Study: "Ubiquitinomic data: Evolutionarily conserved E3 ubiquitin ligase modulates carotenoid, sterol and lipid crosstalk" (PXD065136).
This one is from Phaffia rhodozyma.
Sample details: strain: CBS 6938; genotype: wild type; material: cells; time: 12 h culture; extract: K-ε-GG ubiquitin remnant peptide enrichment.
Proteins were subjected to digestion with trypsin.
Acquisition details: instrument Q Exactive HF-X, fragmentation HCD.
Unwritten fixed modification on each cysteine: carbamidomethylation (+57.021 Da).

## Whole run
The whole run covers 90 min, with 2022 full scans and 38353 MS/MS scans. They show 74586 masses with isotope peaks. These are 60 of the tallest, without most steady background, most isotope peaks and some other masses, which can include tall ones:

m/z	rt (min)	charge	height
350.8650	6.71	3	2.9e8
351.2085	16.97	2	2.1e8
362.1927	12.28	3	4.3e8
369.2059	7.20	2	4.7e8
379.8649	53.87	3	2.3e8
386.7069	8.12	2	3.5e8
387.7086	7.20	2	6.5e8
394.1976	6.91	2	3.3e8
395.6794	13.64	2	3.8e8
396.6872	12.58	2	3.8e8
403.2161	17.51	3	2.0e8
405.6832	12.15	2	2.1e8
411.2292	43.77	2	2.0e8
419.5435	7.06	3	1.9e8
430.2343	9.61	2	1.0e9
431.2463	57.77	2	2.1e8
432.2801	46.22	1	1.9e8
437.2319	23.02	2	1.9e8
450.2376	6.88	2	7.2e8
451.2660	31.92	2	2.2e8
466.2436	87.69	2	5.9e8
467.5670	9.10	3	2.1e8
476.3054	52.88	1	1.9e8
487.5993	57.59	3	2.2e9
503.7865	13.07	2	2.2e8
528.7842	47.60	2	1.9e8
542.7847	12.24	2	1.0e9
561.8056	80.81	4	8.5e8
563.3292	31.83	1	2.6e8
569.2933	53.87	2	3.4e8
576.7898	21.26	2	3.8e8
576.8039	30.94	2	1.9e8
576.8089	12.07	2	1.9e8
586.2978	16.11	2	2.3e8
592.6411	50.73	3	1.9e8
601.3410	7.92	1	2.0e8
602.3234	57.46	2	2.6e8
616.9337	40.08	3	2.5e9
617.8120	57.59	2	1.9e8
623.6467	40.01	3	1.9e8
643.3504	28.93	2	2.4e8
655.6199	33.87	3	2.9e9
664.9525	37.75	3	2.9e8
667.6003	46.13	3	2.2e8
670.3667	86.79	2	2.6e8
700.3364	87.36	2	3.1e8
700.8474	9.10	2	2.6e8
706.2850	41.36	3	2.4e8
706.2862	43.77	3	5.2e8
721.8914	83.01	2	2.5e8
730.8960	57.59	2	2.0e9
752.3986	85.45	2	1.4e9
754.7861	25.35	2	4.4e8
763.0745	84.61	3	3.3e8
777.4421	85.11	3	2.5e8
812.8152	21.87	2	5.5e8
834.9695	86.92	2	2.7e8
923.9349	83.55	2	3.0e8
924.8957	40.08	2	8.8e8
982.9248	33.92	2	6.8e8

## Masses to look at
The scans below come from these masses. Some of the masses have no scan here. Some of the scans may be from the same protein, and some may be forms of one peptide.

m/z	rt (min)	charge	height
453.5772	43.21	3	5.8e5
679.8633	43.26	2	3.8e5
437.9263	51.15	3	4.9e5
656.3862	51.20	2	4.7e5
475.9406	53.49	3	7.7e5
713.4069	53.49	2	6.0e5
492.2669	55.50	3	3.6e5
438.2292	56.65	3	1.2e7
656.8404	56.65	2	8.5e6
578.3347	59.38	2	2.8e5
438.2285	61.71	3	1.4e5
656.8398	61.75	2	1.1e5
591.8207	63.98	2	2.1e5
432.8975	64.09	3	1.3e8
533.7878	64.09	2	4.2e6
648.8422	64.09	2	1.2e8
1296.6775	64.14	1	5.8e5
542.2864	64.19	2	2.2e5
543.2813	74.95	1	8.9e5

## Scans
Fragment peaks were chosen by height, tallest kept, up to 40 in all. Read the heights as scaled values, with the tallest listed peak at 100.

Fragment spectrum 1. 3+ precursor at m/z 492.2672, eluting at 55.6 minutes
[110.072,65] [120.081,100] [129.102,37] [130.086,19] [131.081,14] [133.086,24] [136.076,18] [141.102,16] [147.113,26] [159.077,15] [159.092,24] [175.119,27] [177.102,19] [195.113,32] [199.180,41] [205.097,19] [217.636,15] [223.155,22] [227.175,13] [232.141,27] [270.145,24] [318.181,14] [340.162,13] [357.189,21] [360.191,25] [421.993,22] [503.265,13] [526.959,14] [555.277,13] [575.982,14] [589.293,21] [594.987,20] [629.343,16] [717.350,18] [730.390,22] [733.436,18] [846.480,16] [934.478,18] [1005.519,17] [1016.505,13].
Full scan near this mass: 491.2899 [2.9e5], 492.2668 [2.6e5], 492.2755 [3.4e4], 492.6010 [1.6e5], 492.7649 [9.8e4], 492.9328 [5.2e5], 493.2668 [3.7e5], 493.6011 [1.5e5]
Peptide call: NK[+114.0429]IAGFTTHLMK
Confidence: firm, 99%
Interpreted peaks:
[110.072,65][H immonium] [120.081,100][F immonium] [129.102,37][y1-H2O+] [130.086,19][y1-NH3+] [131.081,14][?] [133.086,24][?] [136.076,18][?] [141.102,16][?] [147.113,26][y1+] [159.077,15][?] [159.092,24][?] [175.119,27][?] [177.102,19][?] [195.113,32][?] [199.180,41][?] [205.097,19][?] [217.636,15][?] [223.155,22][?] [227.175,13][?] [232.141,27][?] [270.145,24][?] [318.181,14][?] [340.162,13][b2-NH3+] [357.189,21][b2+] [360.191,25][?] [421.993,22][?] [503.265,13][y9++] [526.959,14][?] [555.277,13][?] [575.982,14][?] [589.293,21][?] [594.987,20][?] [629.343,16][y5+] [717.350,18][?] [730.390,22][y6+] [733.436,18][?] [846.480,16][?] [934.478,18][y8+] [1005.519,17][y9+] [1016.505,13][?].

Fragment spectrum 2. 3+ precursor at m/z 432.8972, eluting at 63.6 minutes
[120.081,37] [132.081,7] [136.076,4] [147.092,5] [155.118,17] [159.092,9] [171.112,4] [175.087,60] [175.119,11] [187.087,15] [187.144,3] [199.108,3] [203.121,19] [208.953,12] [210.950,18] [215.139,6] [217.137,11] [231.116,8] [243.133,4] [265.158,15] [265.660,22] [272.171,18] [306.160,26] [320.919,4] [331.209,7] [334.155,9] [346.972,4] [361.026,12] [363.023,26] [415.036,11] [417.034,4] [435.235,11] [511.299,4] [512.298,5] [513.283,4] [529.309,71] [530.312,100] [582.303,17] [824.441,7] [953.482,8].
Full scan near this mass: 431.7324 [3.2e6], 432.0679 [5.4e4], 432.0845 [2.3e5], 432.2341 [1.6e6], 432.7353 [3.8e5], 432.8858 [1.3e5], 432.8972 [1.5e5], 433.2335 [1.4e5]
Peptide call: VMIEK[+114.0429]FYPR
Confidence: firm, 99%
Interpreted peaks:
[120.081,37][F immonium] [132.081,7][?] [136.076,4][Y immonium] [147.092,5][?] [155.118,17][?] [159.092,9][?] [171.112,4][?] [175.087,60][?] [175.119,11][y1+] [187.087,15][?] [187.144,3][?] [199.108,3][?] [203.121,19][a2+] [208.953,12][?] [210.950,18][?] [215.139,6][?] [217.137,11][?] [231.116,8][b2+] [243.133,4][?] [265.158,15][?] [265.660,22][?] [272.171,18][y2+] [306.160,26][?] [320.919,4][?] [331.209,7][?] [334.155,9][?] [346.972,4][?] [361.026,12][?] [363.023,26][?] [415.036,11][?] [417.034,4][?] [435.235,11][y3+] [511.299,4][?] [512.298,5][?] [513.283,4][?] [529.309,71][?] [530.312,100][?] [582.303,17][y4+] [824.441,7][y5+] [953.482,8][y6+].

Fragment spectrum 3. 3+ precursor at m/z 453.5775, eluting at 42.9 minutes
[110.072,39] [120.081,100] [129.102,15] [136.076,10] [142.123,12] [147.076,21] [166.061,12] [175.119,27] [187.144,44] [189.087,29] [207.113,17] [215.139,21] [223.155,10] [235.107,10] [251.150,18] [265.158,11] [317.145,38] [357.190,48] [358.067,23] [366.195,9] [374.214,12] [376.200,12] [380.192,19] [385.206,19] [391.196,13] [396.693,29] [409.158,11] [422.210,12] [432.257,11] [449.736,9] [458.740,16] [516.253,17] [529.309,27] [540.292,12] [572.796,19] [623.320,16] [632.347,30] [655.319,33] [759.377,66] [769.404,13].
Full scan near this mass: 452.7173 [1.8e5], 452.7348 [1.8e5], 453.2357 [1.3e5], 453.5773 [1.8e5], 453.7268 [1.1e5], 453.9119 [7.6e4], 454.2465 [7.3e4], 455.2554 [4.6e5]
Peptide call: LTLDFHTNK[+114.0429]R
Confidence: firm, 99%
Interpreted peaks:
[110.072,39][H immonium] [120.081,100][F immonium] [129.102,15][?] [136.076,10][?] [142.123,12][?] [147.076,21][?] [166.061,12][?] [175.119,27][y1+] [187.144,44][a2+] [189.087,29][?] [207.113,17][?] [215.139,21][b2+] [223.155,10][?] [235.107,10][?] [251.150,18][?] [265.158,11][?] [317.145,38][?] [357.190,48][internal NK[+114.0429]] [358.067,23][?] [366.195,9][?] [374.214,12][?] [376.200,12][y5-H2O++] [380.192,19][?] [385.206,19][y5++] [391.196,13][?] [396.693,29][?] [409.158,11][?] [422.210,12][?] [432.257,11][?] [449.736,9][y6-H2O++] [458.740,16][y6++] [516.253,17][y7++] [529.309,27][?] [540.292,12][?] [572.796,19][y8++] [623.320,16][y9++] [632.347,30][y4+] [655.319,33][?] [759.377,66][?] [769.404,13][y5+].

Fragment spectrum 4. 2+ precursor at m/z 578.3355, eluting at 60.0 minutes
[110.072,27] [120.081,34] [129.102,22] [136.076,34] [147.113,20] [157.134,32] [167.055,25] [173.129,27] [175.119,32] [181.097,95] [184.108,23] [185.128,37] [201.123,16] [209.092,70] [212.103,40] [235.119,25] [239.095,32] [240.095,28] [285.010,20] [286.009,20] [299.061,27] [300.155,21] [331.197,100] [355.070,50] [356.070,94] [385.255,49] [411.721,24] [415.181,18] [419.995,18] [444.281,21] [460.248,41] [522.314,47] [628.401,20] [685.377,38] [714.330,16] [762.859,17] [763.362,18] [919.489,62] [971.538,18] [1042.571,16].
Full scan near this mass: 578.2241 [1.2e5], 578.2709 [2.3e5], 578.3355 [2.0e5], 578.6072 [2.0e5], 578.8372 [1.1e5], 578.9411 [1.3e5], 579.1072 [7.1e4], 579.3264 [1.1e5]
Peptide call: IADEVAIIPSK
Confidence: firm, 99%
Interpreted peaks:
[110.072,27][?] [120.081,34][?] [129.102,22][y1-H2O+] [136.076,34][?] [147.113,20][y1+] [157.134,32][a2+] [167.055,25][?] [173.129,27][?] [175.119,32][?] [181.097,95][?] [184.108,23][?] [185.128,37][b2+] [201.123,16][?] [209.092,70][?] [212.103,40][?] [235.119,25][?] [239.095,32][?] [240.095,28][?] [285.010,20][?] [286.009,20][?] [299.061,27][?] [300.155,21][b3+] [331.197,100][y3+] [355.070,50][?] [356.070,94][?] [385.255,49][?] [411.721,24][?] [415.181,18][internal ADEV] [419.995,18][?] [444.281,21][y4+] [460.248,41][?] [522.314,47][?] [628.401,20][y6+] [685.377,38][?] [714.330,16][?] [762.859,17][?] [763.362,18][?] [919.489,62][?] [971.538,18][y9+] [1042.571,16][y10+].

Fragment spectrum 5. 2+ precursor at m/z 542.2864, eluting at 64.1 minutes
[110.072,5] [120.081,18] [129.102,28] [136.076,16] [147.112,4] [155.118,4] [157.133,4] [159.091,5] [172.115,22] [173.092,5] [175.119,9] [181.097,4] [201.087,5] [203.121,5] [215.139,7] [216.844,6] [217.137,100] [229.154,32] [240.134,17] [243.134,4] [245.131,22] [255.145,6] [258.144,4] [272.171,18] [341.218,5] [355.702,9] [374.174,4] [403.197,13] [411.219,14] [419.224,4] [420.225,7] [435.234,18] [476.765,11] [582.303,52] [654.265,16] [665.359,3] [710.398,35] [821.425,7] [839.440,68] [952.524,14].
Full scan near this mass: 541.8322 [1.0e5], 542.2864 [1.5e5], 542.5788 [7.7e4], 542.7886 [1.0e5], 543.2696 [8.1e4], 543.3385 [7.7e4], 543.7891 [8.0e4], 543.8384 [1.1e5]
Compared with scan 2, this peptide measures about 213.11 Da lighter. Shared peaks include scan 2's y1+, y2+, y3+ and y4+.
Peptide call: MIEKFYPR
Confidence: firm, 99%
Interpreted peaks:
[110.072,5][?] [120.081,18][F immonium] [129.102,28][?] [136.076,16][Y immonium] [147.112,4][?] [155.118,4][?] [157.133,4][?] [159.091,5][?] [172.115,22][?] [173.092,5][?] [175.119,9][y1+] [181.097,4][?] [201.087,5][?] [203.121,5][?] [215.139,7][internal IE-CO] [216.844,6][?] [217.137,100][a2+] [229.154,32][?] [240.134,17][internal EK-H2O] [243.134,4][internal IE] [245.131,22][b2+] [255.145,6][y2-NH3+] [258.144,4][internal EK] [272.171,18][y2+] [341.218,5][?] [355.702,9][y5++] [374.174,4][b3+] [403.197,13][?] [411.219,14][y6-H2O++] [419.224,4][?] [420.225,7][y6++] [435.234,18][y3+] [476.765,11][y7++] [582.303,52][y4+] [654.265,16][?] [665.359,3][?] [710.398,35][y5+] [821.425,7][y6-H2O+] [839.440,68][y6+] [952.524,14][y7+].

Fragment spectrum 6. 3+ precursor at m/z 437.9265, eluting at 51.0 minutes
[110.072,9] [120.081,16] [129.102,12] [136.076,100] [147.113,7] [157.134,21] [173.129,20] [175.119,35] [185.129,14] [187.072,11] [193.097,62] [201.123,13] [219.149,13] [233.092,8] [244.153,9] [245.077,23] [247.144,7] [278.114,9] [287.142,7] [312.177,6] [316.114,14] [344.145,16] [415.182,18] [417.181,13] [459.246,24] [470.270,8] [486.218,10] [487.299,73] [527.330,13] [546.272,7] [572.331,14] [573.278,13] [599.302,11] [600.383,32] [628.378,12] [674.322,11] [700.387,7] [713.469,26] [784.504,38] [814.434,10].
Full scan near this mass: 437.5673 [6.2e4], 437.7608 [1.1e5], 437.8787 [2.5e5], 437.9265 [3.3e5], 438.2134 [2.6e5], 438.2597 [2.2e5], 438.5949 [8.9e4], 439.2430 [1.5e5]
Relative to scan 4, the neutral mass is about 156.10 Da heavier. Recurring here: scan 4's b2+. Moved by the same mass: that scan's y3+ to 487.299 (y4+ here), y4+ to 600.383 (y5+ here), y6+ to 784.504 (y7+ here).
Peptide call: IADEVAIIPSKR
Confidence: firm, 99%
Interpreted peaks:
[110.072,9][?] [120.081,16][?] [129.102,12][?] [136.076,100][?] [147.113,7][?] [157.134,21][a2+] [173.129,20][?] [175.119,35][y1+] [185.129,14][b2+] [187.072,11][?] [193.097,62][?] [201.123,13][?] [219.149,13][?] [233.092,8][?] [244.153,9][y4++] [245.077,23][?] [247.144,7][?] [278.114,9][?] [287.142,7][?] [312.177,6][?] [316.114,14][internal ADE] [344.145,16][internal DEV] [415.182,18][internal ADEV] [417.181,13][?] [459.246,24][?] [470.270,8][y4-NH3+] [486.218,10][?] [487.299,73][y4+] [527.330,13][?] [546.272,7][?] [572.331,14][?] [573.278,13][?] [599.302,11][b6+] [600.383,32][y5+] [628.378,12][?] [674.322,11][?] [700.387,7][?] [713.469,26][y6+] [784.504,38][y7+] [814.434,10][?].

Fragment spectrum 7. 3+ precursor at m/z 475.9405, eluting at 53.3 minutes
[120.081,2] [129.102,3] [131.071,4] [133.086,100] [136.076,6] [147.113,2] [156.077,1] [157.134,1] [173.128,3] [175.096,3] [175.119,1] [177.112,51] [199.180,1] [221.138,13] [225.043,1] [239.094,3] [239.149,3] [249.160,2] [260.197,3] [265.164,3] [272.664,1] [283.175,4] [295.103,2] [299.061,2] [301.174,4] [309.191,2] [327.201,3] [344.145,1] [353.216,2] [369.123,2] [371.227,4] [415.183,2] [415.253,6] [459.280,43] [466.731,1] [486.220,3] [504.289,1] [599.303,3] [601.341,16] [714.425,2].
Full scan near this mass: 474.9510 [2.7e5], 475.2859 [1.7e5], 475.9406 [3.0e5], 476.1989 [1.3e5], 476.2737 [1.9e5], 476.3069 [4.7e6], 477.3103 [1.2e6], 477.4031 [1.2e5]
Against scan 6, the neutral mass is about 114.04 Da heavier. Shared peaks include that scan's b6+ and y1+. Shifted by that mass, divided by the ion's charge: scan 6's y4+ to 601.341, y4++ to 301.174, y5+ to 714.425.
Peptide call: IADEVAIIPSK[+114.0429]R
Confidence: good, 90%
Interpreted peaks:
[120.081,2][?] [129.102,3][?] [131.071,4][?] [133.086,100][?] [136.076,6][?] [147.113,2][?] [156.077,1][?] [157.134,1][a2+] [173.128,3][?] [175.096,3][?] [175.119,1][y1+] [177.112,51][?] [199.180,1][?] [221.138,13][?] [225.043,1][?] [239.094,3][?] [239.149,3][?] [249.160,2][?] [260.197,3][?] [265.164,3][?] [272.664,1][?] [283.175,4][?] [295.103,2][?] [299.061,2][?] [301.174,4][y4++] [309.191,2][?] [327.201,3][?] [344.145,1][?] [353.216,2][?] [369.123,2][?] [371.227,4][?] [415.183,2][?] [415.253,6][?] [459.280,43][?] [466.731,1][?] [486.220,3][?] [504.289,1][y3+] [599.303,3][b6+] [601.341,16][y4+] [714.425,2][y5+].

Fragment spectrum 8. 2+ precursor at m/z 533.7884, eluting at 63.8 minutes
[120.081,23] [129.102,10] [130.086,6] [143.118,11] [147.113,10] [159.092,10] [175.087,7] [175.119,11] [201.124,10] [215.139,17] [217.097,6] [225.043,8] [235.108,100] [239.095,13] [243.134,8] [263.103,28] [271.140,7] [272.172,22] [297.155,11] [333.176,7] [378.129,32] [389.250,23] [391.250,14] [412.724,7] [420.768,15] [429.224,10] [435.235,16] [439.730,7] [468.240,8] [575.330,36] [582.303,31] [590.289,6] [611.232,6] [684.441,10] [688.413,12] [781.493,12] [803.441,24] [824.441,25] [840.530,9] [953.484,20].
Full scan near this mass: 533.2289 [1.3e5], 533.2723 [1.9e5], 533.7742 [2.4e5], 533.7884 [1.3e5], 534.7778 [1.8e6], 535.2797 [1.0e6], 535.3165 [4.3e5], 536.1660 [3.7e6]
Against scan 2, this peptide measures about 230.11 Da lighter. The two peak together, so the shorter may have broken off the longer in the ion source. Shared peaks include that scan's y1+, y2+, y3+, y4+, y5+ and y6+.
Peptide call: IEK[+114.0429]FYPR
Confidence: firm, 99%
Interpreted peaks:
[120.081,23][F immonium] [129.102,10][?] [130.086,6][?] [143.118,11][?] [147.113,10][?] [159.092,10][?] [175.087,7][?] [175.119,11][y1+] [201.124,10][?] [215.139,17][a2+] [217.097,6][?] [225.043,8][?] [235.108,100][?] [239.095,13][?] [243.134,8][b2+] [263.103,28][?] [271.140,7][?] [272.172,22][y2+] [297.155,11][?] [333.176,7][?] [378.129,32][?] [389.250,23][?] [391.250,14][?] [412.724,7][y5++] [420.768,15][?] [429.224,10][?] [435.235,16][y3+] [439.730,7][?] [468.240,8][b3-NH3+] [575.330,36][?] [582.303,31][y4+] [590.289,6][?] [611.232,6][?] [684.441,10][?] [688.413,12][?] [781.493,12][?] [803.441,24][?] [824.441,25][y5+] [840.530,9][?] [953.484,20][y6+].

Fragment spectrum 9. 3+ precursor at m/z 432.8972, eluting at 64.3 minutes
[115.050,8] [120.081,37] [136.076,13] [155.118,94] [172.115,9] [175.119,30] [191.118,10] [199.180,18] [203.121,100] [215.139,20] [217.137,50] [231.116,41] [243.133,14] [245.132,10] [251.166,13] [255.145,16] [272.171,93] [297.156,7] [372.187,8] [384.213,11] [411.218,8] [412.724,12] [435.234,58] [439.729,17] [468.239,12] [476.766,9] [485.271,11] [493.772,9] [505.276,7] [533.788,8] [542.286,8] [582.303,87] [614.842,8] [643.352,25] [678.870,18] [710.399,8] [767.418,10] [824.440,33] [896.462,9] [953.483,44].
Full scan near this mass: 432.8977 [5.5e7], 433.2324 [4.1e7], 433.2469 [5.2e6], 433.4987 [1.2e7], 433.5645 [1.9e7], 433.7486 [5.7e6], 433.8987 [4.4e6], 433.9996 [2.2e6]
The same precursor as scan 2. Recurring here: that scan's b2+, y1+, y2+, y3+, y4+, y5+ and y6+.
Peptide call: VMIEK[+114.0429]FYPR
Confidence: firm, 99%
Interpreted peaks:
[115.050,8][?] [120.081,37][F immonium] [136.076,13][Y immonium] [155.118,94][?] [172.115,9][?] [175.119,30][y1+] [191.118,10][?] [199.180,18][?] [203.121,100][a2+] [215.139,20][internal IE-CO] [217.137,50][internal MI-CO] [231.116,41][b2+] [243.133,14][internal IE] [245.132,10][internal MI] [251.166,13][?] [255.145,16][y2-NH3+] [272.171,93][y2+] [297.156,7][?] [372.187,8][internal EK[+114.0429]] [384.213,11][?] [411.218,8][?] [412.724,12][y5++] [435.234,58][y3+] [439.729,17][?] [468.239,12][y6-H2O++] [476.766,9][?] [485.271,11][internal IEK[+114.0429]] [493.772,9][?] [505.276,7][?] [533.788,8][y7++] [542.286,8][?] [582.303,87][y4+] [614.842,8][?] [643.352,25][?] [678.870,18][?] [710.399,8][?] [767.418,10][?] [824.440,33][y5+] [896.462,9][?] [953.483,44][y6+].

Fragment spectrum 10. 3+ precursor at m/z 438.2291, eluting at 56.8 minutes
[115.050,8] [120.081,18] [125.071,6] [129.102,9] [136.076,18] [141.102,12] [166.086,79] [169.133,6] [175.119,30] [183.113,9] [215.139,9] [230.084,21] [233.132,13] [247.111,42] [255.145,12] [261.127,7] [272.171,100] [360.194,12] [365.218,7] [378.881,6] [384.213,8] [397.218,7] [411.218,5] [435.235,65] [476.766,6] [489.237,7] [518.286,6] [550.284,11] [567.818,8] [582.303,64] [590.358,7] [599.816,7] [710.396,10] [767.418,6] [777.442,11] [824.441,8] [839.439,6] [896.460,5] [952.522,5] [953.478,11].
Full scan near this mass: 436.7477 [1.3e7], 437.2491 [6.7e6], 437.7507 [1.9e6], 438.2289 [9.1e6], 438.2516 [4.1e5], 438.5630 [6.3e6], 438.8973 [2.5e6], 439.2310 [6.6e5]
Compared with scan 2, this peptide measures about 16.00 Da heavier. Recurring here: scan 2's y1+, y2+, y3+, y4+, y5+ and y6+. Shifted by that mass: that scan's b2+ to 247.111.
Peptide call: VM[+15.9949]IEK[+114.0429]FYPR
Confidence: firm, 99%
Interpreted peaks:
[115.050,8][?] [120.081,18][F immonium] [125.071,6][?] [129.102,9][?] [136.076,18][Y immonium] [141.102,12][?] [166.086,79][?] [169.133,6][?] [175.119,30][y1+] [183.113,9][b2-CH4SO+] [215.139,9][?] [230.084,21][?] [233.132,13][internal M[+15.9949]I-CO] [247.111,42][b2+] [255.145,12][y2-NH3+] [261.127,7][internal M[+15.9949]I] [272.171,100][y2+] [360.194,12][b3+] [365.218,7][?] [378.881,6][?] [384.213,8][?] [397.218,7][?] [411.218,5][?] [435.235,65][y3+] [476.766,6][?] [489.237,7][b4+] [518.286,6][?] [550.284,11][?] [567.818,8][?] [582.303,64][y4+] [590.358,7][?] [599.816,7][?] [710.396,10][?] [767.418,6][?] [777.442,11][?] [824.441,8][y5+] [839.439,6][?] [896.460,5][?] [952.522,5][?] [953.478,11][y6+].

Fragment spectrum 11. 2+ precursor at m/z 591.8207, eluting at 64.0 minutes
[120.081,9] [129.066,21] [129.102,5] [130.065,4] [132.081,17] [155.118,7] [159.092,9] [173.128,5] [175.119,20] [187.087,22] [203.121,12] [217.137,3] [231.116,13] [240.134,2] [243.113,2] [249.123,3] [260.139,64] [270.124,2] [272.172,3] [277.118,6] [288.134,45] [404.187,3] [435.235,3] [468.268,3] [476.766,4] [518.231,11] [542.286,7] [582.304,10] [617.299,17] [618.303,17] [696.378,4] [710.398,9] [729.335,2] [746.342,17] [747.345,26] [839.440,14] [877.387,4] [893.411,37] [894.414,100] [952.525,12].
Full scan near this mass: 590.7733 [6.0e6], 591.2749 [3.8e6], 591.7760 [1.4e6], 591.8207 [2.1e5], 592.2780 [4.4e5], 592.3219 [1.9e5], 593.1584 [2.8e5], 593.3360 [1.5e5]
Compared with scan 5, the neutral mass is about 99.07 Da heavier. Shared peaks include that scan's y1+, y2+, y3+, y4+, y5+, y6+, y7+ and y7++.
Peptide call: VMIEKFYPR
Confidence: firm, 99%
Interpreted peaks:
[120.081,9][F immonium] [129.066,21][?] [129.102,5][?] [130.065,4][?] [132.081,17][?] [155.118,7][?] [159.092,9][?] [173.128,5][?] [175.119,20][y1+] [187.087,22][?] [203.121,12][a2+] [217.137,3][?] [231.116,13][b2+] [240.134,2][?] [243.113,2][?] [249.123,3][?] [260.139,64][?] [270.124,2][?] [272.172,3][y2+] [277.118,6][?] [288.134,45][?] [404.187,3][?] [435.235,3][y3+] [468.268,3][?] [476.766,4][y7++] [518.231,11][?] [542.286,7][y8++] [582.304,10][y4+] [617.299,17][?] [618.303,17][?] [696.378,4][?] [710.398,9][y5+] [729.335,2][?] [746.342,17][?] [747.345,26][?] [839.440,14][y6+] [877.387,4][?] [893.411,37][?] [894.414,100][?] [952.525,12][y7+].
Apparently also in the isolation window: TWFEVNNDR (2+, m/z 590.77): b2+ 288.134, y3+ 404.187, y4+ 518.231, y5+ 617.299, y6+ 746.342, y7+ 893.411

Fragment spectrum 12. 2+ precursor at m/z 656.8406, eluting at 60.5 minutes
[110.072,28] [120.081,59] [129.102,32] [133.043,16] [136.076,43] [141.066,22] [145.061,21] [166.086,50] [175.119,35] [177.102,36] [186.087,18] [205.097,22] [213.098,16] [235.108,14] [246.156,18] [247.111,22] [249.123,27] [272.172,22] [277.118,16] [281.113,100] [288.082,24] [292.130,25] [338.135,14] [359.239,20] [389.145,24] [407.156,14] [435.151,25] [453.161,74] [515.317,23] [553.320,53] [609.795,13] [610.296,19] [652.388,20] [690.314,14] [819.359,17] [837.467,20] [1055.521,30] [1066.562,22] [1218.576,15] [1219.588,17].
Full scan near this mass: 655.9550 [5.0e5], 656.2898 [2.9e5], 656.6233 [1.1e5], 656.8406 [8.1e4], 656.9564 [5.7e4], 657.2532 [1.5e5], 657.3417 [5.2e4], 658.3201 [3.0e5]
Same neutral mass as scan 10, in a different charge state, but 4 min later. The peaks in common include scan 10's b2+, y1+ and y2+.
Peptide call: VM[+15.9949]IEK[+114.0429]FYPR
Confidence: good, 90%
Interpreted peaks:
[110.072,28][?] [120.081,59][F immonium] [129.102,32][?] [133.043,16][?] [136.076,43][Y immonium] [141.066,22][?] [145.061,21][?] [166.086,50][?] [175.119,35][y1+] [177.102,36][?] [186.087,18][?] [205.097,22][?] [213.098,16][?] [235.108,14][?] [246.156,18][?] [247.111,22][b2+] [249.123,27][?] [272.172,22][y2+] [277.118,16][?] [281.113,100][?] [288.082,24][?] [292.130,25][?] [338.135,14][?] [359.239,20][?] [389.145,24][?] [407.156,14][?] [435.151,25][?] [453.161,74][?] [515.317,23][?] [553.320,53][?] [609.795,13][?] [610.296,19][?] [652.388,20][?] [690.314,14][?] [819.359,17][?] [837.467,20][?] [1055.521,30][?] [1066.562,22][y7+] [1218.576,15][?] [1219.588,17][?].
Apparently also in the isolation window: GGAGSGGGSCYGCGQVGHLAR (3+, m/z 655.62): b3+ 186.087, y2+ 246.156, y3+ 359.239, y5+ 553.320, y6+ 652.388, y8+ 837.467

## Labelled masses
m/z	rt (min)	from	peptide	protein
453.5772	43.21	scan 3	LTLDFHTNK[+114.0429]R	40s ribosomal protein s17 (A0A0F7SNK2)
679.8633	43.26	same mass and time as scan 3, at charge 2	LTLDFHTNK[+114.0429]R	40s ribosomal protein s17 (A0A0F7SNK2)
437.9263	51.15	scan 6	IADEVAIIPSKR	40s ribosomal protein s17 (A0A0F7SNK2)
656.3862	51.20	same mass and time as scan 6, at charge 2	IADEVAIIPSKR	40s ribosomal protein s17 (A0A0F7SNK2)
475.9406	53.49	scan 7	IADEVAIIPSK[+114.0429]R	40s ribosomal protein s17 (A0A0F7SNK2)
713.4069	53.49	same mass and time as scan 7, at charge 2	IADEVAIIPSK[+114.0429]R	40s ribosomal protein s17 (A0A0F7SNK2)
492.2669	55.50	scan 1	NK[+114.0429]IAGFTTHLMK	40s ribosomal protein s17 (A0A0F7SNK2)
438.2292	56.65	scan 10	VM[+15.9949]IEK[+114.0429]FYPR	40s ribosomal protein s17 (A0A0F7SNK2)
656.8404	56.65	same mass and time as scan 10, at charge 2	VM[+15.9949]IEK[+114.0429]FYPR	40s ribosomal protein s17 (A0A0F7SNK2)
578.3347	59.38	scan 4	IADEVAIIPSK	40s ribosomal protein s17 (A0A0F7SNK2)
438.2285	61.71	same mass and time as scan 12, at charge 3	VM[+15.9949]IEK[+114.0429]FYPR	40s ribosomal protein s17 (A0A0F7SNK2)
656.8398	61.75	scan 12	VM[+15.9949]IEK[+114.0429]FYPR	40s ribosomal protein s17 (A0A0F7SNK2)
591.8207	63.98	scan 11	VMIEKFYPR	40s ribosomal protein s17 (A0A0F7SNK2)
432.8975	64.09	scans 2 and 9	VMIEK[+114.0429]FYPR	40s ribosomal protein s17 (A0A0F7SNK2)
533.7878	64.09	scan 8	IEK[+114.0429]FYPR	40s ribosomal protein s17 (A0A0F7SNK2)
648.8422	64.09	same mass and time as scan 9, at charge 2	VMIEK[+114.0429]FYPR	40s ribosomal protein s17 (A0A0F7SNK2)
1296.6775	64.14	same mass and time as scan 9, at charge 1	VMIEK[+114.0429]FYPR	40s ribosomal protein s17 (A0A0F7SNK2)
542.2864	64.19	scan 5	MIEKFYPR	40s ribosomal protein s17 (A0A0F7SNK2)
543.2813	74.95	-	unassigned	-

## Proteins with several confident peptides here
- Scans 1, 2, 3, 4, 5, 6, 7, 8, 9, 10, 11 and 12: 7 peptides of 40s ribosomal protein s17 (A0A0F7SNK2, Phaffia rhodozyma). These scans cover residues 71-101 and 104-115 of its 206 residues.